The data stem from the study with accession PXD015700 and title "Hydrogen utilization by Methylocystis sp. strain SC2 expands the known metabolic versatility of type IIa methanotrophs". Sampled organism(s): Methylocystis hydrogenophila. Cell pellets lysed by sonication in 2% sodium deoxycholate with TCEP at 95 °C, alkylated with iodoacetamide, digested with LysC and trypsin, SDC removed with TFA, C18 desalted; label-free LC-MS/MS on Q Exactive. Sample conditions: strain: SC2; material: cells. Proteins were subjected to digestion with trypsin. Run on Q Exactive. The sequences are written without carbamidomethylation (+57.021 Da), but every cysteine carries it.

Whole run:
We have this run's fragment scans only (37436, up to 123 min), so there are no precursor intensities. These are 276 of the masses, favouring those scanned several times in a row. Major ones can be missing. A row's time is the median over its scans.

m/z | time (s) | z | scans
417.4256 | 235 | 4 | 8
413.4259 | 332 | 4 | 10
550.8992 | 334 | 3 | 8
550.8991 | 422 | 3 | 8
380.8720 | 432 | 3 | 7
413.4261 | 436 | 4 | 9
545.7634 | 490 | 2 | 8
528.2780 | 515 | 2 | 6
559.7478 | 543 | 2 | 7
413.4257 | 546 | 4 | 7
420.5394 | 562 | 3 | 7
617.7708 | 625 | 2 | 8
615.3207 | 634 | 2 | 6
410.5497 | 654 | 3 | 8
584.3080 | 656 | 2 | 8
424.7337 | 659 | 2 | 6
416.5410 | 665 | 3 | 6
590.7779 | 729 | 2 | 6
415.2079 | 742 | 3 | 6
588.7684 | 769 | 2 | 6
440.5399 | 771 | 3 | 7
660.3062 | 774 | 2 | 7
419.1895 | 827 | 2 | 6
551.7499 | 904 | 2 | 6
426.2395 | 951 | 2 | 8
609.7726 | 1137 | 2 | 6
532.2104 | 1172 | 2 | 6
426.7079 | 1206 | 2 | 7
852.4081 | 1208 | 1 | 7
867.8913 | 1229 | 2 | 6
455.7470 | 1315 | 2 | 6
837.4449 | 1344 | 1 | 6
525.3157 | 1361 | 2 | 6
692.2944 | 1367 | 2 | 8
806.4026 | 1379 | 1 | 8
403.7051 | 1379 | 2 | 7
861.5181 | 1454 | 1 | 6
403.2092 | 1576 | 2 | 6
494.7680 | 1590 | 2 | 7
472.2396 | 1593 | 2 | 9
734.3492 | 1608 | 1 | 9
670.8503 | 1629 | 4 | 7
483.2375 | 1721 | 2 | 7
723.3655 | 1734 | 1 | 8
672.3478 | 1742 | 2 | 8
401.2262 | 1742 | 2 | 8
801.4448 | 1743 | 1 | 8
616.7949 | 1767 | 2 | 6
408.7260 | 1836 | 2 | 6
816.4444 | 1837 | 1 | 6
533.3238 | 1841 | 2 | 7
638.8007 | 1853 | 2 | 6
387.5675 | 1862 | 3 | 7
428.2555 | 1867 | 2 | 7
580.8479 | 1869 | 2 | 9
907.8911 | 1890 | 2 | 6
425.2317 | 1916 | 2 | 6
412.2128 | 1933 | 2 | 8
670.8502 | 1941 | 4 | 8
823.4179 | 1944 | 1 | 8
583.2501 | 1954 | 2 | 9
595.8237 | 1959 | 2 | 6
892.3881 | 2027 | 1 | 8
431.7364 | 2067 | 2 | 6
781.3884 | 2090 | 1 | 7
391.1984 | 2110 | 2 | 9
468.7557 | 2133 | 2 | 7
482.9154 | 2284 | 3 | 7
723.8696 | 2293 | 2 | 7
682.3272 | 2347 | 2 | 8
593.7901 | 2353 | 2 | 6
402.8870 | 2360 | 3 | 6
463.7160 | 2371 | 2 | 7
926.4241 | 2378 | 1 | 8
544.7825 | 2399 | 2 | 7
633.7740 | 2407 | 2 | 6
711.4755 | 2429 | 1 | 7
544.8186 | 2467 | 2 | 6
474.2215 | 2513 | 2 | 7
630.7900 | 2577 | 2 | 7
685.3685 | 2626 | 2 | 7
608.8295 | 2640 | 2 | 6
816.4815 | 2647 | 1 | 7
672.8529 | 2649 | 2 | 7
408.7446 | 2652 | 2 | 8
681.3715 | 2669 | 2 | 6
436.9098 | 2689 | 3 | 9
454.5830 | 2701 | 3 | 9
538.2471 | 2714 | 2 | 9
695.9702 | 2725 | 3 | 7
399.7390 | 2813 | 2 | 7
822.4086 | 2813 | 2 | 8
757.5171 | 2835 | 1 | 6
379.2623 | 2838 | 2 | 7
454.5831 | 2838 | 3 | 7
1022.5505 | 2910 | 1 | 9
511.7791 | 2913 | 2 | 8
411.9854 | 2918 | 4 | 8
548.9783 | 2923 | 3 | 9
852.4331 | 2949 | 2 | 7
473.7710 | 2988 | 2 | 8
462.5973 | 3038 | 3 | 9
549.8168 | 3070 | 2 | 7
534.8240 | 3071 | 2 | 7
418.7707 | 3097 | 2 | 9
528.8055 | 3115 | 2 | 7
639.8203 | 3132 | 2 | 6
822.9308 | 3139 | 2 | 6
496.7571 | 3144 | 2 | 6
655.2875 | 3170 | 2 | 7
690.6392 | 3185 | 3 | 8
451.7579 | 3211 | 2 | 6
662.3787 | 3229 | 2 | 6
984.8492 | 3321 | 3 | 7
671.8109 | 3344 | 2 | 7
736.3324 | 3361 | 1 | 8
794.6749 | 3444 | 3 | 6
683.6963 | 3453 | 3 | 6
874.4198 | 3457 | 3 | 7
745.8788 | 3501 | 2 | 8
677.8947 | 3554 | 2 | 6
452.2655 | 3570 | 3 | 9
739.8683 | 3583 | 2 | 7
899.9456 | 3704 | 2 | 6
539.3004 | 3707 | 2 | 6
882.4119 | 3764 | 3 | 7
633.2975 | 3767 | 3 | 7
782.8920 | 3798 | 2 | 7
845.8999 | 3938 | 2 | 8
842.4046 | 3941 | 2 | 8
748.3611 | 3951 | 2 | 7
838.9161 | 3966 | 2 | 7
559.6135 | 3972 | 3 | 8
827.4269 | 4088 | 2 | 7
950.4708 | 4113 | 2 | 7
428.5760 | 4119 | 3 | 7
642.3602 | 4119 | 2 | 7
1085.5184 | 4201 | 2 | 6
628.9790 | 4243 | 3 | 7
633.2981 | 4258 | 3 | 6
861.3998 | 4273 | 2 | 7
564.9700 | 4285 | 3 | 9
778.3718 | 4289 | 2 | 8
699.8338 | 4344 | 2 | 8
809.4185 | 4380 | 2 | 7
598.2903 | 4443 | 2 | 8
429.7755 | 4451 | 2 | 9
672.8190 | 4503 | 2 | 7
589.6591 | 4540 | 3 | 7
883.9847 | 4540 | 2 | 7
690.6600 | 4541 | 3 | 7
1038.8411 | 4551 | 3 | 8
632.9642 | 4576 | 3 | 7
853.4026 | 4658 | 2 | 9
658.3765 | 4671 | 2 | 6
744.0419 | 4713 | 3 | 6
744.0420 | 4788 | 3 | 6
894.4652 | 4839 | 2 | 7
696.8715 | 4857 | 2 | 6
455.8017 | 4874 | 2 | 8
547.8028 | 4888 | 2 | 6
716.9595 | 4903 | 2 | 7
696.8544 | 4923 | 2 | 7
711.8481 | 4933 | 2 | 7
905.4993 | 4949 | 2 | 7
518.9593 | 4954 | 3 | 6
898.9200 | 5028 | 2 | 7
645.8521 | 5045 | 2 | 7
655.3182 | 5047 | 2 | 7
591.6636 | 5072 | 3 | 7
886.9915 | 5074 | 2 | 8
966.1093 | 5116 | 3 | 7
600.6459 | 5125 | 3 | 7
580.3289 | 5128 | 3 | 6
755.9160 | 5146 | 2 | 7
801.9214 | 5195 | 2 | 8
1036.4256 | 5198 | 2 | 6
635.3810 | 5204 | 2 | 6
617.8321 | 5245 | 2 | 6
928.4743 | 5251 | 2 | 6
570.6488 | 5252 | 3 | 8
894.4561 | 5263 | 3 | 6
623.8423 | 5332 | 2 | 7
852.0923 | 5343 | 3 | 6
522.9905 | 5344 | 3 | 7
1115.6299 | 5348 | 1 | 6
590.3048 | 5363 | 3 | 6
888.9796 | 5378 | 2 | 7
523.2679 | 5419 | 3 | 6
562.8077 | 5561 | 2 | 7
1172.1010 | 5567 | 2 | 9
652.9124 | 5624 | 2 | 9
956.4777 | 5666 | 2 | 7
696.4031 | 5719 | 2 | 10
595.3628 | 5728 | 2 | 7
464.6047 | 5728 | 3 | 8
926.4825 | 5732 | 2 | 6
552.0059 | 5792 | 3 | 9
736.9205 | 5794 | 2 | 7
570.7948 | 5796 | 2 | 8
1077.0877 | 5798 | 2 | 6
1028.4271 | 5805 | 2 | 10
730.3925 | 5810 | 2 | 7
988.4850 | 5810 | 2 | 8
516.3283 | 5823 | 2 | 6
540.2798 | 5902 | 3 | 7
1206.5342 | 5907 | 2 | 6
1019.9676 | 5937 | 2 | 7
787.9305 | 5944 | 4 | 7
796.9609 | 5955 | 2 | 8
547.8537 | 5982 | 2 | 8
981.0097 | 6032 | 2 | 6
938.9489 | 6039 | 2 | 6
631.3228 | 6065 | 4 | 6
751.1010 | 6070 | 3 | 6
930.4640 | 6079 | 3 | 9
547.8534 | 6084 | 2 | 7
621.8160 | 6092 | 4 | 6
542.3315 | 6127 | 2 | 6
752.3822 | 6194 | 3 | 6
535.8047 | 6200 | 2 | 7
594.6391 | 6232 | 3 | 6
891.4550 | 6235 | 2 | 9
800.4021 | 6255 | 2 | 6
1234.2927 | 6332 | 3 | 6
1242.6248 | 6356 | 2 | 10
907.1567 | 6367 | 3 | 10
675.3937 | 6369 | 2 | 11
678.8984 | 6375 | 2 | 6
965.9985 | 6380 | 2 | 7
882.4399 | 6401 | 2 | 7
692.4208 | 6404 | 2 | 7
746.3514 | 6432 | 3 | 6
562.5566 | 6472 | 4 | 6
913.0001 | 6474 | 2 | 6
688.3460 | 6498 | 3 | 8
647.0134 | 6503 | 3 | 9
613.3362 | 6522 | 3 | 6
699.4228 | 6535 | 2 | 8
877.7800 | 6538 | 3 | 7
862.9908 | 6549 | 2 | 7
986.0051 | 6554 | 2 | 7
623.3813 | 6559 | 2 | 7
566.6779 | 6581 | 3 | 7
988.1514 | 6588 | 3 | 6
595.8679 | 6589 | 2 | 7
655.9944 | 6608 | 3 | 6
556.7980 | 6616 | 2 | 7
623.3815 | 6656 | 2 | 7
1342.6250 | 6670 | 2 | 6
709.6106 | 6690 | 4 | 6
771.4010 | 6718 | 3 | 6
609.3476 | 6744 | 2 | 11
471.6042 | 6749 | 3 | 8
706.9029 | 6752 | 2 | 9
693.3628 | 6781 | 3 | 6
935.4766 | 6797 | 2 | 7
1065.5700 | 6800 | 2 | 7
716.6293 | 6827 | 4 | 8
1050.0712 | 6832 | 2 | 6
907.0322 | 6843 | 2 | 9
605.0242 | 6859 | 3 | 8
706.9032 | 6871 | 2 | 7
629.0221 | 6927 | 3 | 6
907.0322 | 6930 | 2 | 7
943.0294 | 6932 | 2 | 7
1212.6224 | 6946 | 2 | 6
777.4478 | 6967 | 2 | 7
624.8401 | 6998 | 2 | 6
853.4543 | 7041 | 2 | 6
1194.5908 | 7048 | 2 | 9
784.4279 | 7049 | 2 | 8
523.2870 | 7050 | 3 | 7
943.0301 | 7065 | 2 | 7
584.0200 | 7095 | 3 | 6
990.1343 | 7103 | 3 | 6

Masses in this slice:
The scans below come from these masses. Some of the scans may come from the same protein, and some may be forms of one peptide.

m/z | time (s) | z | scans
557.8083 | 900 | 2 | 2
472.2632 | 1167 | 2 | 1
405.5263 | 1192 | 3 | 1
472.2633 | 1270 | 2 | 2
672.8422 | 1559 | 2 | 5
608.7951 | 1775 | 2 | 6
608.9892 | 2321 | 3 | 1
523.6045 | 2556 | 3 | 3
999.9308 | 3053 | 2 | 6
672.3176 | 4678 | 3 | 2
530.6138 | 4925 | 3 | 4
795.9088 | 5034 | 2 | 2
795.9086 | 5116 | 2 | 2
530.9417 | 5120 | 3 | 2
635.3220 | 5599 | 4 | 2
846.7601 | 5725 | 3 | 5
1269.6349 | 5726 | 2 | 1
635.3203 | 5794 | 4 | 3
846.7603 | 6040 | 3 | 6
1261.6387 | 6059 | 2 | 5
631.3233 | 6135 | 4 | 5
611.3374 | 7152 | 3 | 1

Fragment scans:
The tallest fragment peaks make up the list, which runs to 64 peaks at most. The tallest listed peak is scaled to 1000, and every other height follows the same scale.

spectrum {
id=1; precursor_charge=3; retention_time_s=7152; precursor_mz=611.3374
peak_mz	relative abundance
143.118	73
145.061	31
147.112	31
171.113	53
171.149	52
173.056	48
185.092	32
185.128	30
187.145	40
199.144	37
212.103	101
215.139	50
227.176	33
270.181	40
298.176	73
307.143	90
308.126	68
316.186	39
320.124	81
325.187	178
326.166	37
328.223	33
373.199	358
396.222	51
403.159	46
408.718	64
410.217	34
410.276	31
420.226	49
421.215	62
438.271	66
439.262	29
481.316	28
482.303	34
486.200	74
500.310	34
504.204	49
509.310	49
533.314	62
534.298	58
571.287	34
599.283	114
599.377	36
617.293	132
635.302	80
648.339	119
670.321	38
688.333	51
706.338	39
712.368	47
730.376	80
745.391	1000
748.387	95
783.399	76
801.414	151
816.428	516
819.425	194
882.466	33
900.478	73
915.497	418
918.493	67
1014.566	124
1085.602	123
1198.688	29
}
What each peak is: [(147.112, "y1 +K"), (307.143, "y2 +C"), (420.226, "y3 +L"), (533.314, "y4 +L"), (173.056, "b2 +DG"), (320.124, "b3 +F"), (635.302, "b6 +TTL"), (748.387, "b7 +L"), (819.425, "b8 +A"), (918.493, "b9 +V"), (534.298, "y10-17^2"), (403.159, "b4-18"), (504.204, "b5-18"), (617.293, "b6-18"), (730.376, "b7-18"), (801.414, "b8-18"), (900.478, "b9-18"), (145.061, "a2"), (270.181, "AVV internal"), (298.176, "TTL-18 internal"), (316.186, "TTL internal"), (325.187, "PNL internal"), (328.223, "TLL internal"), (396.222, "APNL internal"), (438.271, "PNLL internal")]
Peptide: DGFTTLLAVVAPNLLCK
Confidence: very strong, 99%

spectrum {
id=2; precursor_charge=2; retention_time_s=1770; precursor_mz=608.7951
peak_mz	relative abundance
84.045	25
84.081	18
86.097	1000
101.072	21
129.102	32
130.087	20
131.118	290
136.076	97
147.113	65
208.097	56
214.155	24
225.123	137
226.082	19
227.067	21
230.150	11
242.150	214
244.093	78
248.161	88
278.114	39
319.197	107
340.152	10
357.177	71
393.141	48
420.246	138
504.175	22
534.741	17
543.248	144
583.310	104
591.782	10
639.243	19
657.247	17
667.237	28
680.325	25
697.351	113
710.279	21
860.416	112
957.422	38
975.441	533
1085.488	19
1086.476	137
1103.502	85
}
What each peak is: [(147.113, "y1 +K"), (248.161, "y2 +T"), (319.197, "y3 +A"), (420.246, "y4 +T"), (583.310, "y5 +Y"), (697.351, "y6 +N"), (860.416, "y7 +Y"), (975.441, "y8 +D"), (1103.502, "y9 +Q"), (242.150, "b2 +IQ"), (357.177, "b3 +D"), (129.102, "y1-18"), (130.087, "y1-17"), (230.150, "y2-18"), (680.325, "y6-17"), (957.422, "y8-18"), (1085.488, "y9-18"), (1086.476, "y9-17"), (543.248, "y9-18^2"), (225.123, "b2-17"), (340.152, "b3-17"), (214.155, "a2"), (244.093, "QD internal"), (278.114, "YN internal"), (393.141, "DYN internal"), (84.045, "Imm-Q-17"), (84.081, "Imm-K-17"), (86.097, "Imm-L/I"), (101.072, "Imm-Q"), (136.076, "Imm-Y")]
Peptide: IQDYNYTATK
Confidence: very strong, 99%

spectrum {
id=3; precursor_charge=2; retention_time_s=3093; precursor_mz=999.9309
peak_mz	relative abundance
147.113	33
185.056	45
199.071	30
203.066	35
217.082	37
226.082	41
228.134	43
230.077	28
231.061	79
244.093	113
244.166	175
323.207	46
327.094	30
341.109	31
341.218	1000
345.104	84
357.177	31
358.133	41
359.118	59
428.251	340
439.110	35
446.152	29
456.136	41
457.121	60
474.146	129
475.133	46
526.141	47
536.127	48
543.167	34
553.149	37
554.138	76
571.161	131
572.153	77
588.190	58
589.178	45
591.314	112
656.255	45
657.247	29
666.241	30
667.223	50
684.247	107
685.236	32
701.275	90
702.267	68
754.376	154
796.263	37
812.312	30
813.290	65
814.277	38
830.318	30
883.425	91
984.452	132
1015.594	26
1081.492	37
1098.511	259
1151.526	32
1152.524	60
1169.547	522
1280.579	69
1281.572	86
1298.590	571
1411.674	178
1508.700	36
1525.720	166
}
What each peak is: nothing assigned
Peptide: unidentified

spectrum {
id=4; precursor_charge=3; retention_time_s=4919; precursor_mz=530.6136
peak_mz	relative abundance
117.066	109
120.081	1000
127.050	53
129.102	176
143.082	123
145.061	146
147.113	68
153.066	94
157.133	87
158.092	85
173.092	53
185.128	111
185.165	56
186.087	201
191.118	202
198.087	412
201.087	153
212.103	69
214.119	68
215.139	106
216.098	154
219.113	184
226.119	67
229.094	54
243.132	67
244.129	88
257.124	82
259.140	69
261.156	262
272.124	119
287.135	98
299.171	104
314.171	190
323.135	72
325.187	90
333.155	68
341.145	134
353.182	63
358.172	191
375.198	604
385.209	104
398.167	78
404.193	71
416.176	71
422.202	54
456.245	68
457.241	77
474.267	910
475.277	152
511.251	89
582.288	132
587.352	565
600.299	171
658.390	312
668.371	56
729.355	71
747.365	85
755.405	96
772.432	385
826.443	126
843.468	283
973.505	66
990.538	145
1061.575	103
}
What each peak is: [(147.113, "y1 +K"), (261.156, "y2 +N"), (375.198, "y3 +N"), (474.267, "y4 +V"), (587.352, "y5 +L"), (658.390, "y6 +A"), (772.432, "y7 +N"), (843.468, "y8 +A"), (990.538, "y9 +F"), (1061.575, "y10 +A"), (145.061, "b2 +GS"), (216.098, "b3 +A"), (287.135, "b4 +A"), (416.176, "b5 +E"), (600.299, "b7 +LA"), (747.365, "b8 +F"), (129.102, "y1-18"), (244.129, "y2-17"), (358.172, "y3-17"), (457.241, "y4-17"), (755.405, "y7-17"), (826.443, "y8-17"), (973.505, "y9-17"), (127.050, "b2-18"), (198.087, "b3-18"), (398.167, "b5-18"), (511.251, "b6-18"), (582.288, "b7-18"), (729.355, "b8-18"), (117.066, "a2"), (259.140, "a4"), (143.082, "AA internal"), (157.133, "LA-28 internal"), (158.092, "AN-28 internal"), (173.092, "AE-28 internal"), (185.128, "LA internal"), (186.087, "AN internal"), (191.118, "AF-28 internal"), (201.087, "AE internal"), (214.119, "VN internal"), (215.139, "EL-28 internal"), (219.113, "AF internal"), (229.094, "NN internal"), (243.132, "EL internal"), (257.124, "ANA internal"), (272.124, "AAE internal"), (299.171, "NAL internal"), (314.171, "AEL internal"), (333.155, "FAN internal"), (385.209, "AAEL internal"), (404.193, "AFAN internal"), (120.081, "Imm-F")]
Peptide: GSAAELAFANALVNNK
Confidence: very strong, 99%

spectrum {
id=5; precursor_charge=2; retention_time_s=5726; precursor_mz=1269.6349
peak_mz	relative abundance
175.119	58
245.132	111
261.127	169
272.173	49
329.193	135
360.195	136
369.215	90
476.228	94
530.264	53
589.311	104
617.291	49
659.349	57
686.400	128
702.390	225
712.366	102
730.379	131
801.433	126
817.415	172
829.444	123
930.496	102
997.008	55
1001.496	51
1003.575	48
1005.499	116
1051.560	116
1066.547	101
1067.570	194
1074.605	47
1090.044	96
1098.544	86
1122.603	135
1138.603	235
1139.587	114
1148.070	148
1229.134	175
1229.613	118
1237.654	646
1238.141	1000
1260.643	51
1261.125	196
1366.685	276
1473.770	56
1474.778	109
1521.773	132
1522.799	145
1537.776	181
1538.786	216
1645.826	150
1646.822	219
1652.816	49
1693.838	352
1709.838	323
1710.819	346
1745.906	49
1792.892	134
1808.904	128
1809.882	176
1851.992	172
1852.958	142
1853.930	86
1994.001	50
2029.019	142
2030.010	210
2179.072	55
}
What each peak is: [(175.119, "y1 +R"), (272.173, "y2 +P"), (329.193, "y3 +G"), (476.228, "y4 +M[Oxidation]"), (589.311, "y5 +I"), (702.390, "y6 +L"), (817.415, "y7 +D"), (930.496, "y8 +I"), (1067.570, "y9 +H"), (1138.603, "y10 +A"), (1237.654, "y11 +V"), (1537.776, "y14 +GNE"), (1652.816, "y15 +D"), (1709.838, "y16 +G"), (1808.904, "y17 +V"), (245.132, "b2 +ML"), (530.264, "b5 +VGE"), (617.291, "b6 +S"), (730.379, "b7 +L"), (829.444, "b8 +V"), (1001.496, "b10 +GD"), (1074.605, "y10-64"), (1473.770, "y14-64"), (1645.826, "y16-64"), (712.366, "b7-18"), (1260.643, "p-18^2"), (1261.125, "p-17^2"), (1538.786, "y14 isotope"), (1646.822, "y16-64 isotope")]
Peptide: MLVGESLVGDGNEVAHIDLIM[Oxidation]GPR
Confidence: very strong, 99%

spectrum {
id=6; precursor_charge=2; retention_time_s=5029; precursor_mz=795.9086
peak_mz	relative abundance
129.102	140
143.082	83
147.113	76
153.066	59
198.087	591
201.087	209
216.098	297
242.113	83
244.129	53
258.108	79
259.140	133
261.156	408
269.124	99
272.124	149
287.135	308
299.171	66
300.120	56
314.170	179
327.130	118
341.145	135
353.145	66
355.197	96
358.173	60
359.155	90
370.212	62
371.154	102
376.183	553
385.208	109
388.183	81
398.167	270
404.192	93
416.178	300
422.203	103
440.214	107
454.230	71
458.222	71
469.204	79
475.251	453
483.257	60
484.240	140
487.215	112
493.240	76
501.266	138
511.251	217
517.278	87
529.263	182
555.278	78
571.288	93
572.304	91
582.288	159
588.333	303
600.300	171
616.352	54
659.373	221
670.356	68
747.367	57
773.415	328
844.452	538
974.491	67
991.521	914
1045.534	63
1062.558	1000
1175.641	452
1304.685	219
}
Relative to scan 4, this peptide measures about 0.98 Da heavier. The peaks in common include that scan's b3, b4, b5, b7, b8, y1 and y2. Shifted by that mass: that scan's y3 to 376.183, y4 to 475.251, y5 to 588.333, y6 to 659.373, y7 to 773.415.
What each peak is: [(147.113, "y1 +K"), (261.156, "y2 +N"), (376.183, "y3 +N[Deamidated]"), (475.251, "y4 +V"), (588.333, "y5 +L"), (659.373, "y6 +A"), (773.415, "y7 +N"), (844.452, "y8 +A"), (991.521, "y9 +F"), (1062.558, "y10 +A"), (1175.641, "y11 +L"), (1304.685, "y12 +E"), (216.098, "b3 +GSA"), (287.135, "b4 +A"), (416.178, "b5 +E"), (529.263, "b6 +L"), (600.300, "b7 +A"), (747.367, "b8 +F"), (129.102, "y1-18"), (244.129, "y2-17"), (358.173, "y3-18"), (359.155, "y3-17"), (458.222, "y4-17"), (974.491, "y9-17"), (1045.534, "y10-17"), (198.087, "b3-18"), (269.124, "b4-18"), (398.167, "b5-18"), (511.251, "b6-18"), (582.288, "b7-18"), (259.140, "a4"), (388.183, "a5"), (501.266, "a6"), (572.304, "a7"), (143.082, "AA internal"), (201.087, "AE internal"), (272.124, "AAE internal"), (299.171, "NAL internal"), (314.170, "AEL internal"), (385.208, "AAEL internal"), (404.192, "AFAN internal")]
Peptide: GSAAELAFANALVN[Deamidated]NK
Confidence: strong, 95%

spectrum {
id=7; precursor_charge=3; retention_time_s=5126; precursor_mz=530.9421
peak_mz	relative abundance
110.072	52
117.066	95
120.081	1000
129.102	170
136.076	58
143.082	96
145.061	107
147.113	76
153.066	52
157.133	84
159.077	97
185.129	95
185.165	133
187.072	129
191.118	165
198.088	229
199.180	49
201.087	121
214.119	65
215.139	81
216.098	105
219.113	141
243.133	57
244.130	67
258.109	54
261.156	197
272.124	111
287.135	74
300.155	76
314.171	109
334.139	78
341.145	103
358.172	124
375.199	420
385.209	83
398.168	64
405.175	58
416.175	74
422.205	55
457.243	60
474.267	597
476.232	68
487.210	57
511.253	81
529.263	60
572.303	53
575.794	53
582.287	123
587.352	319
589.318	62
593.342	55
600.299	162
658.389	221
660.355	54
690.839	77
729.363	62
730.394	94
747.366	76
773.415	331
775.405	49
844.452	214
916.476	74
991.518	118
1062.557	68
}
Same neutral mass as scan 6, at another charge, but 2 min later. A modification may sit on another residue here, which would move the fragments between the two sites. Shared peaks include scan 6's b7, b8, y1, y2, y7, y8, y9 and y10.
What each peak is: [(147.113, "y1 +K"), (261.156, "y2 +N"), (375.199, "y3 +N"), (474.267, "y4 +V"), (587.352, "y5 +L"), (658.389, "y6 +A"), (773.415, "y7 +N[Deamidated]"), (844.452, "y8 +A"), (991.518, "y9 +F"), (1062.557, "y10 +A"), (145.061, "b2 +GS"), (216.098, "b3 +A"), (287.135, "b4 +A"), (416.175, "b5 +E"), (529.263, "b6 +L"), (600.299, "b7 +A"), (747.366, "b8 +F"), (129.102, "y1-18"), (244.130, "y2-17"), (358.172, "y3-17"), (457.243, "y4-17"), (198.088, "b3-18"), (398.168, "b5-18"), (511.253, "b6-18"), (582.287, "b7-18"), (729.363, "b8-18"), (117.066, "a2"), (572.303, "a7"), (143.082, "AA internal"), (157.133, "LA-28 internal"), (159.077, "SA internal"), (185.129, "LA internal"), (187.072, "AN[Deamidated] internal"), (191.118, "AF-28 internal"), (201.087, "AE internal"), (214.119, "VN internal"), (215.139, "EL-28 internal"), (219.113, "AF internal"), (243.133, "EL internal"), (258.109, "AN[Deamidated]A internal"), (272.124, "AAE internal"), (300.155, "N[Deamidated]AL internal"), (314.171, "AEL internal"), (334.139, "FAN[Deamidated] internal"), (385.209, "AAEL internal"), (405.175, "AFAN[Deamidated] internal"), (120.081, "Imm-F")]
Peptide: GSAAELAFAN[Deamidated]ALVNNK
Confidence: very strong, 99%

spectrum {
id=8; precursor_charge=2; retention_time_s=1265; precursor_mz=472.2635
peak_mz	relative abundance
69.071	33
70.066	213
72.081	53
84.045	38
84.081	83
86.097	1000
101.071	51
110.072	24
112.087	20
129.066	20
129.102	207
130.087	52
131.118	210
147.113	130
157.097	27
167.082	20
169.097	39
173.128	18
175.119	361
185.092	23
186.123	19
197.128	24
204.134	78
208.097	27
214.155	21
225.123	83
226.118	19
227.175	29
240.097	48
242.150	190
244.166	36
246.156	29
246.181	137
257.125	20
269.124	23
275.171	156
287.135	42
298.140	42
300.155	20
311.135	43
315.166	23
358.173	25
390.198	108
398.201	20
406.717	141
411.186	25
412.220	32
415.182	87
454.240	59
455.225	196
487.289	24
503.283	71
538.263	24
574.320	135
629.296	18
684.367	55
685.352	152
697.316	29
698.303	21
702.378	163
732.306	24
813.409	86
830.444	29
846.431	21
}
What each peak is: [(147.113, "y1 +K"), (204.134, "y2 +G"), (275.171, "y3 +A"), (390.198, "y4 +D"), (503.283, "y5 +L"), (574.320, "y6 +A"), (702.378, "y7 +Q"), (830.444, "y8 +Q"), (242.150, "b2 +IQ"), (129.102, "y1-18"), (130.087, "y1-17"), (186.123, "y2-18"), (684.367, "y7-18"), (685.352, "y7-17"), (813.409, "y8-17"), (406.717, "y8-18^2"), (225.123, "b2-17"), (214.155, "a2"), (129.066, "AG internal"), (257.125, "QQ internal"), (300.155, "ALD internal"), (84.045, "Imm-Q-17"), (84.081, "Imm-K-17"), (86.097, "Imm-L/I"), (101.071, "Imm-Q")]
Peptide: IQQALDAGK
Confidence: very strong, 99%

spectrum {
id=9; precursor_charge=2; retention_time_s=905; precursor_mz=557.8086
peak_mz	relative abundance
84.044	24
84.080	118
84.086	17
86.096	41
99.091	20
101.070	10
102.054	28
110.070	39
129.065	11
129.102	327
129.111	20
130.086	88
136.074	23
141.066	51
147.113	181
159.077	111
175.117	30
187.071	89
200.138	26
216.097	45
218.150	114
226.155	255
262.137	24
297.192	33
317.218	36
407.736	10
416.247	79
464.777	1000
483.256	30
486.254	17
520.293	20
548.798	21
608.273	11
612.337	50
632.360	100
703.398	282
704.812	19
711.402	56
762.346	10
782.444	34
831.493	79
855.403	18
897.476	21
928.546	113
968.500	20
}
What each peak is: [(147.113, "y1 +K"), (218.150, "y2 +A"), (317.218, "y3 +V"), (632.360, "y6 +SEV"), (703.398, "y7 +A"), (831.493, "y8 +K"), (416.247, "y8^2"), (928.546, "y9 +P"), (464.777, "y9^2"), (187.071, "b2 +GE"), (483.256, "b5 +PKA"), (968.500, "b10"), (129.102, "y1-18"), (130.086, "y1-17"), (200.138, "y2-18"), (407.736, "y8-17^2"), (520.293, "y10-18^2"), (159.077, "a2"), (548.798, "p-18^2"), (226.155, "PK internal"), (297.192, "PKA internal"), (612.337, "PKASEV internal"), (84.044, "Imm-E-18"), (84.080, "Imm-K-17"), (102.054, "Imm-E")]
Peptide: GEPKASEVVAK
Confidence: very strong, 99%

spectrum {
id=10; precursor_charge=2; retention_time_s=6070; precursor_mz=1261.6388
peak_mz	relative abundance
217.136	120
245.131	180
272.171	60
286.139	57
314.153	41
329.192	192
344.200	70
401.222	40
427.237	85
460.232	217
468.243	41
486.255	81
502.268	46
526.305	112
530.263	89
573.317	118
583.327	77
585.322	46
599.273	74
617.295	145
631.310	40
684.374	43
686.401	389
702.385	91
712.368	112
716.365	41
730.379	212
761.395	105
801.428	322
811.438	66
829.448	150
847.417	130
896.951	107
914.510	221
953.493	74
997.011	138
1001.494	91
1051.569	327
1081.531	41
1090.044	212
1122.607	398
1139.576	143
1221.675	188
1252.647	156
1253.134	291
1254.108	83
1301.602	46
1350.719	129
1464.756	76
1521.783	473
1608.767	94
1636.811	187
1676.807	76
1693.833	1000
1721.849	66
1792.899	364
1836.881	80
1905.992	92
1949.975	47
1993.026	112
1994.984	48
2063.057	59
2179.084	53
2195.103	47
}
Compared with scan 5, the neutral mass is about 15.99 Da lighter. Recurring here: that scan's b2, b5, b6, b7, b8, b10, y2 and y3. Moved by the same mass: that scan's y4 to 460.232, y5 to 573.317, y6 to 686.401, y7 to 801.428, y8 to 914.510.
What each peak is: [(272.171, "y2 +PR"), (329.192, "y3 +G"), (460.232, "y4 +M"), (573.317, "y5 +I"), (686.401, "y6 +L"), (801.428, "y7 +D"), (914.510, "y8 +I"), (1051.569, "y9 +H"), (1122.607, "y10 +A"), (1221.675, "y11 +V"), (1350.719, "y12 +E"), (1464.756, "y13 +N"), (1521.783, "y14 +G"), (761.395, "y14^2"), (1636.811, "y15 +D"), (1693.833, "y16 +G"), (847.417, "y16^2"), (1792.899, "y17 +V"), (896.951, "y17^2"), (1905.992, "y18 +L"), (953.493, "y18^2"), (1993.026, "y19 +S"), (997.011, "y19^2"), (2179.084, "y21 +GE"), (1090.044, "y21^2"), (1139.576, "y22^2 +V"), (245.131, "b2 +ML"), (344.200, "b3 +V"), (401.222, "b4 +G"), (530.263, "b5 +E"), (617.295, "b6 +S"), (730.379, "b7 +L"), (829.448, "b8 +V"), (1001.494, "b10 +GD"), (1301.602, "b13 +GNE"), (1608.767, "b16 +VAH"), (1721.849, "b17 +I"), (1836.881, "b18 +D"), (1949.975, "b19 +L"), (2063.057, "b20 +I"), (1676.807, "y16-17"), (1081.531, "y21-17^2"), (712.368, "b7-18"), (811.438, "b8-18"), (217.136, "a2"), (502.268, "a5"), (702.385, "a7"), (1253.134, "p-17^2"), (286.139, "VGE internal")]
Peptide: MLVGESLVGDGNEVAHIDLIMGPR
Confidence: very strong, 99%

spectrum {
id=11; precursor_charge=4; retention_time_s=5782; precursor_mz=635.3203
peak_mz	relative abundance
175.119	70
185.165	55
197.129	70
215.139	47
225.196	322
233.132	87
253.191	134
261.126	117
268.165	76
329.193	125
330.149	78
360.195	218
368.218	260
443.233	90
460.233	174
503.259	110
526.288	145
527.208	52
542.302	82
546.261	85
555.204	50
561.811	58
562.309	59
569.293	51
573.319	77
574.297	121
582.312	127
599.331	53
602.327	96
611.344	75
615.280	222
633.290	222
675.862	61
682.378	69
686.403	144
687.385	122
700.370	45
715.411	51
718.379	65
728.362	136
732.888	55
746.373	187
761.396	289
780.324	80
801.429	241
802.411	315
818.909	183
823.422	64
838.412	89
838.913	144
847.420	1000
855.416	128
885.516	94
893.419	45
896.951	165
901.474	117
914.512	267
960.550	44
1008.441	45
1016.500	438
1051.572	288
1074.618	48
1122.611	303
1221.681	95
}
Against scan 10, this peptide measures about 15.99 Da heavier. Recurring here: scan 10's y7, y8, y9, y10, y11, y14^2, y16^2 and y17^2. Moved by the same mass: that scan's b2 to 261.126, b3 to 360.195, b5 to 546.261, b6 to 633.290, b7 to 746.373.
What each peak is: [(175.119, "y1 +R"), (329.193, "y3 +GP"), (460.233, "y4 +M"), (573.319, "y5 +I"), (686.403, "y6 +L"), (801.429, "y7 +D"), (914.512, "y8 +I"), (1051.572, "y9 +H"), (526.288, "y9^2"), (1122.611, "y10 +A"), (561.811, "y10^2"), (1221.681, "y11 +V"), (611.344, "y11^2"), (675.862, "y12^2 +E"), (732.888, "y13^2 +N"), (761.396, "y14^2 +G"), (818.909, "y15^2 +D"), (847.420, "y16^2 +G"), (896.951, "y17^2 +V"), (261.126, "b2 +M[Oxidation]L"), (360.195, "b3 +V"), (546.261, "b5 +GE"), (633.290, "b6 +S"), (746.373, "b7 +L"), (838.412, "y16-18^2"), (838.913, "y16-17^2"), (197.129, "b2-64"), (569.293, "b6-64"), (615.280, "b6-18"), (682.378, "b7-64"), (728.362, "b7-18"), (233.132, "a2"), (718.379, "a7"), (562.309, "y10^2 isotope")]
Peptide: M[Oxidation]LVGESLVGDGNEVAHIDLIMGPR
Confidence: very strong, 99%

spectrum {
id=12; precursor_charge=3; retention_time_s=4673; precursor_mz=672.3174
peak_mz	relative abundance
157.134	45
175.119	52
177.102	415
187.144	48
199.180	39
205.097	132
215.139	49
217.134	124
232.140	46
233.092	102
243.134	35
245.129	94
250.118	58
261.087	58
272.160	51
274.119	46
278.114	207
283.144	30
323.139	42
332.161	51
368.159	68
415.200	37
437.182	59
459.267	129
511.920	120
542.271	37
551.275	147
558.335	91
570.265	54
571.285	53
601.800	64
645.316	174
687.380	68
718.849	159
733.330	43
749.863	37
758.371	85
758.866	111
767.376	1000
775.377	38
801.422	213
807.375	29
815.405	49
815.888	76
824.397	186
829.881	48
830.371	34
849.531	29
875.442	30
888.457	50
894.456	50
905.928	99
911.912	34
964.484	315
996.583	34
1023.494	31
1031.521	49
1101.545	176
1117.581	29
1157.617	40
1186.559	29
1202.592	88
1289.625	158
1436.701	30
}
What each peak is: [(175.119, "y1 +R"), (232.140, "y2 +G"), (459.267, "y4 +NL"), (558.335, "y5 +V"), (687.380, "y6 +E"), (801.422, "y7 +N"), (964.484, "y8 +Y"), (1101.545, "y9 +H"), (551.275, "y9^2"), (1202.592, "y10 +T"), (601.800, "y10^2"), (1289.625, "y11 +S"), (645.316, "y11^2"), (1436.701, "y12 +F"), (718.849, "y12^2"), (767.376, "y13^2 +P"), (824.397, "y14^2 +N"), (905.928, "y15^2 +Y"), (205.097, "b2 +GF"), (368.159, "b3 +Y"), (542.271, "y9-18^2"), (758.371, "y13-18^2"), (758.866, "y13-17^2"), (815.888, "y14-17^2"), (911.912, "b16-18^2"), (177.102, "a2"), (217.134, "PF-28 internal"), (245.129, "PF internal"), (250.118, "YN-28 internal"), (278.114, "YN internal"), (332.161, "PFS internal"), (570.265, "PFSTH internal"), (733.330, "PFSTHY internal")]
Peptide: GFYNPFSTHYNEVNLGR
Confidence: very strong, 99%

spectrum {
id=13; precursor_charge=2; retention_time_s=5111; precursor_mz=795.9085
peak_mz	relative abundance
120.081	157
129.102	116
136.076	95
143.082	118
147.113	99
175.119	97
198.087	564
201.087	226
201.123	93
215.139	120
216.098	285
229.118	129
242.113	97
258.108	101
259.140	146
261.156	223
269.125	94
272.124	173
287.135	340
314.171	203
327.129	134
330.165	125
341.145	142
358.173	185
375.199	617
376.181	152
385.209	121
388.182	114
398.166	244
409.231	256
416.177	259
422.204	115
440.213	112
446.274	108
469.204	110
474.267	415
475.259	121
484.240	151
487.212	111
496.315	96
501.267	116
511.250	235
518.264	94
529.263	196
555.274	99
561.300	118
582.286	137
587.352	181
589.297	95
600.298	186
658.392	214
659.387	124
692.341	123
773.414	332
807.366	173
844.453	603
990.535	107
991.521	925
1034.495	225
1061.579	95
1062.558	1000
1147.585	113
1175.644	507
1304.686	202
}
The same precursor as scan 6. A modification may sit on another residue here, which would move the fragments between the two sites. Recurring here: that scan's y1, y2, y7, y8, y9, y10, y11 and y12.
What each peak is: [(147.113, "y1 +K"), (261.156, "y2 +N"), (375.199, "y3 +N"), (474.267, "y4 +V"), (587.352, "y5 +L"), (658.392, "y6 +A"), (773.414, "y7 +N[Deamidated]"), (844.453, "y8 +A"), (991.521, "y9 +F"), (1062.558, "y10 +A"), (1175.644, "y11 +L"), (1304.686, "y12 +E"), (216.098, "b3 +GSA"), (287.135, "b4 +A"), (416.177, "b5 +E"), (529.263, "b6 +L"), (600.298, "b7 +A"), (129.102, "y1-18"), (358.173, "y3-17"), (198.087, "b3-18"), (269.125, "b4-18"), (398.166, "b5-18"), (511.250, "b6-18"), (582.286, "b7-18"), (259.140, "a4"), (388.182, "a5"), (501.267, "a6"), (143.082, "AA internal"), (201.087, "AE internal"), (258.108, "AN[Deamidated]A internal"), (272.124, "AAE internal"), (314.171, "AEL internal"), (385.209, "AAEL internal"), (120.081, "Imm-F")]
Peptide: GSAAELAFAN[Deamidated]ALVNNK
Confidence: very strong, 99%

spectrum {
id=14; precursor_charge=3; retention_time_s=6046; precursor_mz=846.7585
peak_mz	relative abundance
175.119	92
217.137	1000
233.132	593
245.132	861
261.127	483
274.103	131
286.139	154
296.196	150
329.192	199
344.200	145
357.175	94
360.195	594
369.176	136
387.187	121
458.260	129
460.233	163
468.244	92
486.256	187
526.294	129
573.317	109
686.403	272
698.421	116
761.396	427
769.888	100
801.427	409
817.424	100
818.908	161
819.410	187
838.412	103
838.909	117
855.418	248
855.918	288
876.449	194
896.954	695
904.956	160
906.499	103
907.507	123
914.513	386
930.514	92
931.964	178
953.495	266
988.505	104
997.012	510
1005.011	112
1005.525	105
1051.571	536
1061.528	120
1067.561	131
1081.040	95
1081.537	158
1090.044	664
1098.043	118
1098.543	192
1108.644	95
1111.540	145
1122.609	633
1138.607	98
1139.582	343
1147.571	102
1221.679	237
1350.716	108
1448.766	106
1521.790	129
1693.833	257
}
Same neutral mass as scan 11, at another charge, but 4 min later. Recurring here: that scan's y8, y9, y9^2, y10, y11, y14^2, y15^2 and y17^2.
What each peak is: [(175.119, "y1 +R"), (329.192, "y3 +GP"), (460.233, "y4 +M"), (573.317, "y5 +I"), (686.403, "y6 +L"), (801.427, "y7 +D"), (914.513, "y8 +I"), (1051.571, "y9 +H"), (526.294, "y9^2"), (1122.609, "y10 +A"), (1221.679, "y11 +V"), (1350.716, "y12 +E"), (1521.790, "y14 +GN"), (761.396, "y14^2"), (818.908, "y15^2 +D"), (1693.833, "y16 +G"), (896.954, "y17^2 +V"), (953.495, "y18^2 +L"), (997.012, "y19^2 +S"), (1061.528, "y20^2 +E"), (1090.044, "y21^2 +G"), (1139.582, "y22^2 +V"), (261.127, "b2 +M[Oxidation]L"), (360.195, "b3 +V"), (838.412, "y16-18^2"), (838.909, "y16-17^2"), (988.505, "y19-17^2"), (1081.040, "y21-18^2"), (1081.537, "y21-17^2"), (296.196, "b3-64"), (233.132, "a2"), (217.137, "IM-28 internal"), (245.132, "IM internal"), (274.103, "GES internal"), (286.139, "VGE internal"), (387.187, "GESL internal"), (819.410, "y15^2 isotope")]
Peptide: M[Oxidation]LVGESLVGDGNEVAHIDLIMGPR
Confidence: very strong, 99%

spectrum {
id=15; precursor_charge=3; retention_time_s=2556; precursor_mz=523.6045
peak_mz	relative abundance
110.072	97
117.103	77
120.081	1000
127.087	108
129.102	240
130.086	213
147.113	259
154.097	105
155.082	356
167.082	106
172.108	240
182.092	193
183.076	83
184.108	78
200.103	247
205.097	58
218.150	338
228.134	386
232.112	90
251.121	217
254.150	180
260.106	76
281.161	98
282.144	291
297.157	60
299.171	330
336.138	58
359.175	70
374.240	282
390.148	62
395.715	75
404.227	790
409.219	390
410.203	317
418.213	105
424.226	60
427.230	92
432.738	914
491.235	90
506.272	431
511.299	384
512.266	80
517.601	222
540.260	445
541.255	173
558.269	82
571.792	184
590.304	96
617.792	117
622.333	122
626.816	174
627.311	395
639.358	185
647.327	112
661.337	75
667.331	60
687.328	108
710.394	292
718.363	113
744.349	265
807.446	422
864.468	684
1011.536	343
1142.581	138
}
What each peak is: [(147.113, "y1 +K"), (218.150, "y2 +A"), (374.240, "y4 +GV"), (511.299, "y5 +H"), (639.358, "y6 +Q"), (710.394, "y7 +A"), (807.446, "y8 +P"), (404.227, "y8^2"), (864.468, "y9 +G"), (432.738, "y9^2"), (1011.536, "y10 +F"), (506.272, "y10^2"), (1142.581, "y11 +M"), (571.792, "y11^2"), (200.103, "b2 +QA"), (299.171, "b3 +V"), (427.230, "b4 +Q"), (558.269, "b5 +M"), (129.102, "y1-18"), (130.086, "y1-17"), (622.333, "y6-17"), (395.715, "y8-17^2"), (424.226, "y9-17^2"), (627.311, "y12-17^2"), (182.092, "b2-18"), (183.076, "b2-17"), (281.161, "b3-18"), (282.144, "b3-17"), (409.219, "b4-18"), (410.203, "b4-17"), (540.260, "b5-18"), (687.328, "b6-18"), (744.349, "b7-18"), (617.792, "b12-18^2"), (667.331, "b13-18^2"), (172.108, "a2"), (517.601, "p-18^3"), (127.087, "GP-28 internal"), (155.082, "GP internal"), (205.097, "FG internal"), (228.134, "VQ internal"), (232.112, "QM-28 internal"), (260.106, "QM internal"), (297.157, "PAQ internal"), (336.138, "MFG internal"), (359.175, "VQM internal"), (491.235, "PAQHG internal"), (590.304, "PAQHGV internal"), (110.072, "Imm-H"), (120.081, "Imm-F")]
Peptide: QAVQMFGPAQHGVAK
Confidence: very strong, 99%

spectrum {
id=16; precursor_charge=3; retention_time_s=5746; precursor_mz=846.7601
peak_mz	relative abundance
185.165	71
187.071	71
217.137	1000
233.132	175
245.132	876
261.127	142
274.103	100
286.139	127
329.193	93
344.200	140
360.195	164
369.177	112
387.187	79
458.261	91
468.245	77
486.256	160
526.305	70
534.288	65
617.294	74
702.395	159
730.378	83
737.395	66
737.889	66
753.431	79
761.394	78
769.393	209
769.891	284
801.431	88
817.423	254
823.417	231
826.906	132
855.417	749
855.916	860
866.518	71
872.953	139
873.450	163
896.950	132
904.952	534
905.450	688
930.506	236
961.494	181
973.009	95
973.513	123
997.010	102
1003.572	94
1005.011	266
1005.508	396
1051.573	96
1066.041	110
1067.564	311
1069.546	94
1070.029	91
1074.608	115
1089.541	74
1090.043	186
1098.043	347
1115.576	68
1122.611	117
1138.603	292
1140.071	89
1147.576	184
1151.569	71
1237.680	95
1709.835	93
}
Same neutral mass as scan 5, at another charge and at about the same time. Shared peaks include scan 5's y3, y6, y7, y8, y9, y10, y11 and y16.
What each peak is: [(329.193, "y3 +GPR"), (702.395, "y6 +LIM[Oxidation]"), (817.423, "y7 +D"), (930.506, "y8 +I"), (1067.564, "y9 +H"), (534.288, "y9^2"), (1138.603, "y10 +A"), (1237.680, "y11 +V"), (769.393, "y14^2 +GNE"), (826.906, "y15^2 +D"), (1709.835, "y16 +G"), (855.417, "y16^2"), (904.952, "y17^2 +V"), (961.494, "y18^2 +L"), (1005.011, "y19^2 +S"), (1098.043, "y21^2 +GE"), (1147.576, "y22^2 +V"), (245.132, "b2 +ML"), (344.200, "b3 +V"), (617.294, "b6 +GES"), (730.378, "b7 +L"), (1003.572, "y9-64"), (1074.608, "y10-64"), (737.395, "y14-64^2"), (823.417, "y16-64^2"), (872.953, "y17-64^2"), (973.009, "y19-64^2"), (1066.041, "y21-64^2"), (1115.576, "y22-64^2"), (217.137, "a2"), (187.071, "GE internal"), (233.132, "IM[Oxidation]-28 internal"), (261.127, "IM[Oxidation] internal"), (274.103, "GES internal"), (286.139, "VGE internal"), (387.187, "GESL internal"), (769.891, "y14^2 isotope"), (855.916, "y16^2 isotope"), (873.450, "y17-64^2 isotope"), (905.450, "y17^2 isotope"), (973.513, "y19-64^2 isotope"), (1005.508, "y19^2 isotope")]
Peptide: MLVGESLVGDGNEVAHIDLIM[Oxidation]GPR
Confidence: very strong, 99%

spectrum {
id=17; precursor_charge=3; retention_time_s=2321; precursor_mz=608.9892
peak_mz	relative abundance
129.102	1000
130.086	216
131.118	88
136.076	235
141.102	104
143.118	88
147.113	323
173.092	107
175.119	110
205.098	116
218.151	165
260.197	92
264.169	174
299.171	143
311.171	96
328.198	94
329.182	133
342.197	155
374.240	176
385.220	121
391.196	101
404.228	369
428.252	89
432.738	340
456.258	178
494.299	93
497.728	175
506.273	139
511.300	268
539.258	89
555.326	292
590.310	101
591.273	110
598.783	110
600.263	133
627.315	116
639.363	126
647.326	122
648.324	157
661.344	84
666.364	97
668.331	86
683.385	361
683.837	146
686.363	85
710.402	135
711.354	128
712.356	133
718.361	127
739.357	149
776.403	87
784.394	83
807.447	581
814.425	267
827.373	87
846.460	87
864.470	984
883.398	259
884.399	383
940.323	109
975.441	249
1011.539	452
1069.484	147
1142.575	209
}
Relative to scan 15, the neutral mass is about 256.15 Da heavier. The peaks in common include that scan's y7, y8, y8^2, y9, y9^2, y10, y10^2 and y11. Shifted by that mass: that scan's b2 to 456.258 (b5 here), b3 to 555.326 (b6 here), b4 to 683.385 (b7 here), b5 to 814.425 (b8 here).
What each peak is: [(147.113, "y1 +K"), (218.151, "y2 +A"), (374.240, "y4 +GV"), (511.300, "y5 +H"), (639.363, "y6 +Q"), (710.402, "y7 +A"), (807.447, "y8 +P"), (404.228, "y8^2"), (864.470, "y9 +G"), (432.738, "y9^2"), (1011.539, "y10 +F"), (506.273, "y10^2"), (1142.575, "y11 +M"), (385.220, "b4"), (456.258, "b5 +A"), (555.326, "b6 +V"), (683.385, "b7 +Q"), (342.197, "b7^2"), (814.425, "b8 +M"), (129.102, "y1-18"), (130.086, "y1-17"), (627.315, "y12-17^2"), (712.356, "y14-17^2"), (666.364, "b7-17"), (205.098, "FG internal"), (299.171, "QAV internal"), (328.198, "AKQ internal"), (590.310, "PAQHGV internal")]
Peptide: GAKQAVQMFGPAQHGVAK
Confidence: very strong, 99%

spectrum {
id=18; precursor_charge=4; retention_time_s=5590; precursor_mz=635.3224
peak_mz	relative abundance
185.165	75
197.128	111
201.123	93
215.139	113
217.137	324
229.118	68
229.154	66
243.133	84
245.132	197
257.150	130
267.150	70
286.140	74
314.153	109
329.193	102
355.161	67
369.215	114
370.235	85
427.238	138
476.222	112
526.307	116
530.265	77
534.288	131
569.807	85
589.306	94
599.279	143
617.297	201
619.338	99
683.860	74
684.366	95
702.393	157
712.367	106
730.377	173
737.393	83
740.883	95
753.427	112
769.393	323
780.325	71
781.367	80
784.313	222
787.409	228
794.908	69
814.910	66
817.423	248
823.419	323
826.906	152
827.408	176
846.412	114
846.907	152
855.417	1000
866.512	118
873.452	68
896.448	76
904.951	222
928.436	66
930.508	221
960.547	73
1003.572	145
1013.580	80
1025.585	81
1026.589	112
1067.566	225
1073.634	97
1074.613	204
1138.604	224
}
The same neutral mass as scan 16, in a different charge state, but 3 min earlier. Shared peaks include that scan's y8, y9, y9^2, y10, y14^2, y15^2, y16^2 and y17^2.
What each peak is: [(329.193, "y3 +GPR"), (702.393, "y6 +LIM[Oxidation]"), (817.423, "y7 +D"), (930.508, "y8 +I"), (1067.566, "y9 +H"), (534.288, "y9^2"), (1138.604, "y10 +A"), (569.807, "y10^2"), (619.338, "y11^2 +V"), (683.860, "y12^2 +E"), (740.883, "y13^2 +N"), (769.393, "y14^2 +G"), (826.906, "y15^2 +D"), (855.417, "y16^2 +G"), (904.951, "y17^2 +V"), (245.132, "b2 +ML"), (530.265, "b5 +VGE"), (617.297, "b6 +S"), (730.377, "b7 +L"), (753.427, "y7-64"), (866.512, "y8-64"), (1003.572, "y9-64"), (737.393, "y14-64^2"), (794.908, "y15-64^2"), (823.419, "y16-64^2"), (846.412, "y16-18^2"), (846.907, "y16-17^2"), (712.367, "b7-18"), (217.137, "a2"), (201.123, "SL internal"), (229.118, "EV internal"), (286.140, "VGE internal"), (684.366, "y12^2 isotope"), (827.408, "y15^2 isotope")]
Peptide: MLVGESLVGDGNEVAHIDLIM[Oxidation]GPR
Confidence: very strong, 99%

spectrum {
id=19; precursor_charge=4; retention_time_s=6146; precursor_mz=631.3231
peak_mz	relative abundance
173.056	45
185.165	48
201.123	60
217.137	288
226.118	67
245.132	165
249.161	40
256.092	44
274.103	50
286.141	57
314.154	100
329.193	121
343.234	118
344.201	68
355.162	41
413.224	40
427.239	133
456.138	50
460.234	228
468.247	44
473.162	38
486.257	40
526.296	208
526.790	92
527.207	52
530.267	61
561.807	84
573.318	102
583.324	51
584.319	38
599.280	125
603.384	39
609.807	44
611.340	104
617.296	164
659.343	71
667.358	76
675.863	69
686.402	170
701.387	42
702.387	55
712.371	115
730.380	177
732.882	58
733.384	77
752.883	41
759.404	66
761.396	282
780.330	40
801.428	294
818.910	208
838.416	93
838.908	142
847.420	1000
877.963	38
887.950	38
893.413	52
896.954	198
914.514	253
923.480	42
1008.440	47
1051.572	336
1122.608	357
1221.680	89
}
Same neutral mass as scan 10, in a different charge state. Recurring here: that scan's y7, y8, y9, y10, y11, y14^2, y16^2 and y17^2.
What each peak is: [(329.193, "y3 +GPR"), (460.234, "y4 +M"), (573.318, "y5 +I"), (686.402, "y6 +L"), (801.428, "y7 +D"), (914.514, "y8 +I"), (1051.572, "y9 +H"), (1122.608, "y10 +A"), (561.807, "y10^2"), (1221.680, "y11 +V"), (611.340, "y11^2"), (675.863, "y12^2 +E"), (732.882, "y13^2 +N"), (761.396, "y14^2 +G"), (818.910, "y15^2 +D"), (847.420, "y16^2 +G"), (896.954, "y17^2 +V"), (245.132, "b2 +ML"), (344.201, "b3 +V"), (530.267, "b5 +GE"), (617.296, "b6 +S"), (730.380, "b7 +L"), (752.883, "y14-17^2"), (838.416, "y16-18^2"), (838.908, "y16-17^2"), (887.950, "y17-18^2"), (599.280, "b6-18"), (712.371, "b7-18"), (217.137, "a2"), (702.387, "a7"), (173.056, "GD internal"), (201.123, "SL internal"), (256.092, "GES-18 internal"), (274.103, "GES internal"), (286.141, "VGE internal"), (733.384, "y13^2 isotope")]
Peptide: MLVGESLVGDGNEVAHIDLIMGPR
Confidence: very strong, 99%

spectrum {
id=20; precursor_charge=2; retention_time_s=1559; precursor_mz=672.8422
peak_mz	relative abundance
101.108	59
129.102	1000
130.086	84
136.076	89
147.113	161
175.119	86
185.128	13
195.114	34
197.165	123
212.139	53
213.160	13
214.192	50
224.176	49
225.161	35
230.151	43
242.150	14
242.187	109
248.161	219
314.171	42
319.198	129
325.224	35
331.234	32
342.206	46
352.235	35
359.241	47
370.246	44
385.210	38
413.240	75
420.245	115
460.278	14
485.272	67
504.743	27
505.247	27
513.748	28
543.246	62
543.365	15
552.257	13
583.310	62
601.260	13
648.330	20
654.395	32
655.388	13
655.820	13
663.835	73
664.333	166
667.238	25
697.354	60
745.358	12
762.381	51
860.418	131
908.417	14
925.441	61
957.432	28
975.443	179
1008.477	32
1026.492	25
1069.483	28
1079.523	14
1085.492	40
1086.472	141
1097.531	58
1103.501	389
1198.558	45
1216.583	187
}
Against scan 2, the neutral mass is about 128.09 Da heavier. Recurring here: scan 2's y2, y3, y4, y5, y6, y7, y8 and y9. Moved by the same mass: that scan's b2 to 370.246 (b3 here), b3 to 485.272 (b4 here).
What each peak is: [(147.113, "y1 +K"), (248.161, "y2 +T"), (319.198, "y3 +A"), (420.245, "y4 +T"), (583.310, "y5 +Y"), (697.354, "y6 +N"), (860.418, "y7 +Y"), (975.443, "y8 +D"), (1103.501, "y9 +Q"), (552.257, "y9^2"), (1216.583, "y10 +I"), (242.187, "b2 +KI"), (370.246, "b3 +Q"), (485.272, "b4 +D"), (648.330, "b5 +Y"), (762.381, "b6 +N"), (925.441, "b7 +Y"), (1026.492, "b8 +T"), (513.748, "b8^2"), (1097.531, "b9 +A"), (129.102, "y1-18"), (130.086, "y1-17"), (230.151, "y2-18"), (957.432, "y8-18"), (1085.492, "y9-18"), (1086.472, "y9-17"), (543.246, "y9-18^2"), (224.176, "b2-18"), (225.161, "b2-17"), (352.235, "b3-18"), (745.358, "b6-17"), (908.417, "b7-17"), (1008.477, "b8-18"), (504.743, "b8-18^2"), (1079.523, "b9-18"), (101.108, "a1"), (214.192, "a2"), (663.835, "p-18^2"), (664.333, "p-17^2"), (242.150, "IQ internal"), (136.076, "Imm-Y"), (505.247, "b8-18^2 isotope")]
Peptide: KIQDYNYTATK
Confidence: very strong, 99%

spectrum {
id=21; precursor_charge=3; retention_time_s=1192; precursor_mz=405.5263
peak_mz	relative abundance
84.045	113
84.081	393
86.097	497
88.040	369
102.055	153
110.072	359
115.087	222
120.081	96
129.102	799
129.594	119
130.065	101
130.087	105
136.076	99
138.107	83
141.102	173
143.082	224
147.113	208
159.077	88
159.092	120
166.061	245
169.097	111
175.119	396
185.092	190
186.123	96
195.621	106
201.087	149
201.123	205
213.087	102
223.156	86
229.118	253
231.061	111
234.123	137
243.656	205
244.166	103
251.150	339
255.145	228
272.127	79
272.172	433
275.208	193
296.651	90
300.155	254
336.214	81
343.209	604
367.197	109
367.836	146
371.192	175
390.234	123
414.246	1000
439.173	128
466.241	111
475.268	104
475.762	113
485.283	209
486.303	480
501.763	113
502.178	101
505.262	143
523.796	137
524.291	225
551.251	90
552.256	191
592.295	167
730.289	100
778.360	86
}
What each peak is: [(147.113, "y1 +K"), (275.208, "y2 +K"), (138.107, "y2^2"), (390.234, "y3 +D"), (195.621, "y3^2"), (505.262, "y4 +D"), (592.295, "y5 +S"), (296.651, "y5^2"), (778.360, "y7 +DA"), (551.251, "y9^2 +HW"), (367.836, "y9^3"), (251.150, "b2 +IH"), (552.256, "b4 +WD"), (129.102, "y1-18"), (130.087, "y1-17"), (129.594, "y2-17^2"), (223.156, "a2"), (439.173, "HWD internal"), (84.081, "Imm-K-17"), (86.097, "Imm-L/I"), (88.040, "Imm-D"), (110.072, "Imm-H"), (159.092, "Imm-W")]
Peptide: IHWDASDDKK
Confidence: strong, 90%

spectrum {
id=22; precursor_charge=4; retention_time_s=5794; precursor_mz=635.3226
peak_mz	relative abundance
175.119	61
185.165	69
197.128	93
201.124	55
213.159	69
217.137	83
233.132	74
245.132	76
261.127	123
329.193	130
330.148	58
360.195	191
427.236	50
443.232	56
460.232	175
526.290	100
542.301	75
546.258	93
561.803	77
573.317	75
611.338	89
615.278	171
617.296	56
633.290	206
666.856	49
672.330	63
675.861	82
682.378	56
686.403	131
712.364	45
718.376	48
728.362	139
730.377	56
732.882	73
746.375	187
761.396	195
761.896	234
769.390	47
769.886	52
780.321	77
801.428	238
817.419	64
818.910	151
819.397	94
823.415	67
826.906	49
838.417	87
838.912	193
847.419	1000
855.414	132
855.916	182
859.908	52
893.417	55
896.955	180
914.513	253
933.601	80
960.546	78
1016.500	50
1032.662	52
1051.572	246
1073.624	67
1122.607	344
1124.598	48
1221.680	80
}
The same neutral mass as scan 14, in a different charge state, but 4 min earlier. The peaks in common include scan 14's y8, y9, y9^2, y10, y11, y14^2, y15^2 and y17^2.
What each peak is: [(175.119, "y1 +R"), (329.193, "y3 +GP"), (460.232, "y4 +M"), (573.317, "y5 +I"), (686.403, "y6 +L"), (801.428, "y7 +D"), (914.513, "y8 +I"), (1051.572, "y9 +H"), (526.290, "y9^2"), (1122.607, "y10 +A"), (561.803, "y10^2"), (1221.680, "y11 +V"), (611.338, "y11^2"), (675.861, "y12^2 +E"), (732.882, "y13^2 +N"), (761.396, "y14^2 +G"), (818.910, "y15^2 +D"), (847.419, "y16^2 +G"), (896.955, "y17^2 +V"), (261.127, "b2 +M[Oxidation]L"), (360.195, "b3 +V"), (546.258, "b5 +GE"), (633.290, "b6 +S"), (746.375, "b7 +L"), (666.856, "y12-18^2"), (838.417, "y16-18^2"), (838.912, "y16-17^2"), (197.128, "b2-64"), (615.278, "b6-18"), (682.378, "b7-64"), (728.362, "b7-18"), (233.132, "a2"), (718.376, "a7"), (185.165, "LV-28 internal"), (201.124, "SL internal"), (213.159, "LV internal"), (217.137, "IM-28 internal"), (245.132, "IM internal"), (761.896, "y14^2 isotope")]
Peptide: M[Oxidation]LVGESLVGDGNEVAHIDLIMGPR
Confidence: very strong, 99%

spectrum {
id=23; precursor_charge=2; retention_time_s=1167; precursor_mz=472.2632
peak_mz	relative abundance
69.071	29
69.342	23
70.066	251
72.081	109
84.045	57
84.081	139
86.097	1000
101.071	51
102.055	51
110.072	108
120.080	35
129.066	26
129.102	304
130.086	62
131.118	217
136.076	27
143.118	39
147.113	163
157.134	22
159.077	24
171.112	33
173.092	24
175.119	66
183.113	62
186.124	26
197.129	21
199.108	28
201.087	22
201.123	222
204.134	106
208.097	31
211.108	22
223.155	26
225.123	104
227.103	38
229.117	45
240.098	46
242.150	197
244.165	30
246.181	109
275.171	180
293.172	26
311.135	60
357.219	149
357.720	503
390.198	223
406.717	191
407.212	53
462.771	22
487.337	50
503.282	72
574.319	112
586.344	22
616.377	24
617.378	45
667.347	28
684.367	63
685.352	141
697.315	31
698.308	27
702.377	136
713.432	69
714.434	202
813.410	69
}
Same precursor as scan 8, but 2 min earlier. The peaks in common include that scan's b2, y1, y2, y3, y4, y5, y6 and y7.
What each peak is: [(147.113, "y1 +K"), (204.134, "y2 +G"), (275.171, "y3 +A"), (390.198, "y4 +D"), (503.282, "y5 +L"), (574.319, "y6 +A"), (702.377, "y7 +Q"), (242.150, "b2 +IQ"), (129.102, "y1-18"), (130.086, "y1-17"), (186.124, "y2-18"), (684.367, "y7-18"), (685.352, "y7-17"), (813.410, "y8-17"), (406.717, "y8-18^2"), (407.212, "y8-17^2"), (225.123, "b2-17"), (129.066, "AG internal"), (201.123, "LD-28 internal"), (229.117, "LD internal"), (84.045, "Imm-Q-17"), (84.081, "Imm-K-17"), (86.097, "Imm-L/I"), (101.071, "Imm-Q")]
Peptide: IQQALDAGK
Confidence: very strong, 99%

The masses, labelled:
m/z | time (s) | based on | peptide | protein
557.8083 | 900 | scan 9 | GEPKASEVVAK | fae
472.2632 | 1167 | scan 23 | IQQALDAGK | rplO
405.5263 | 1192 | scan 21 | IHWDASDDKK | fae
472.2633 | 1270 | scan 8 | IQQALDAGK | rplO
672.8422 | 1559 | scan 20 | KIQDYNYTATK | fae
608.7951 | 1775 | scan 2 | IQDYNYTATK | fae
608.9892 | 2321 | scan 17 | GAKQAVQMFGPAQHGVAK | fae
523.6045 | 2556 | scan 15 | QAVQMFGPAQHGVAK | fae
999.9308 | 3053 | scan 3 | not assigned | -
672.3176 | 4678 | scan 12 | GFYNPFSTHYNEVNLGR | rplO
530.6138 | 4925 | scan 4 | GSAAELAFANALVNNK | fae
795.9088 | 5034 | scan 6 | GSAAELAFANALVN[Deamidated]NK | fae
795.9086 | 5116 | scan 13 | GSAAELAFAN[Deamidated]ALVNNK | fae
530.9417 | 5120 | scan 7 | GSAAELAFAN[Deamidated]ALVNNK | fae
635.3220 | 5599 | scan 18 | MLVGESLVGDGNEVAHIDLIM[Oxidation]GPR | fae
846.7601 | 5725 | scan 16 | MLVGESLVGDGNEVAHIDLIM[Oxidation]GPR | fae
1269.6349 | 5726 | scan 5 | MLVGESLVGDGNEVAHIDLIM[Oxidation]GPR | fae
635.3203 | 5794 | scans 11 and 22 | M[Oxidation]LVGESLVGDGNEVAHIDLIMGPR | fae
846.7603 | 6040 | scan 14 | M[Oxidation]LVGESLVGDGNEVAHIDLIMGPR | fae
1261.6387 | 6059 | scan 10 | MLVGESLVGDGNEVAHIDLIMGPR | fae
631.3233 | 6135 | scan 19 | MLVGESLVGDGNEVAHIDLIMGPR | fae
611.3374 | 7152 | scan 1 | DGFTTLLAVVAPNLLCK | fae

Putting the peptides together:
- Scans 1, 2, 4, 5, 6, 7, 9, 10, 11, 13, 14, 15, 16, 17, 18, 19, 20, 21 and 22: 9 peptides of 5,6,7,8-tetrahydromethanopterin hydro-lyase (fae, A0A3G8M6D2, Methylocystis rosea). These scans cover residues 7-63, 76-93, 120-139 and 148-158 of its 169 residues.
- Scans 8, 12 and 23: 2 peptides of Large ribosomal subunit protein uL15 (rplO, A0A3G8M8G3, Methylocystis rosea). These scans cover residues 64-89 of its 158 residues.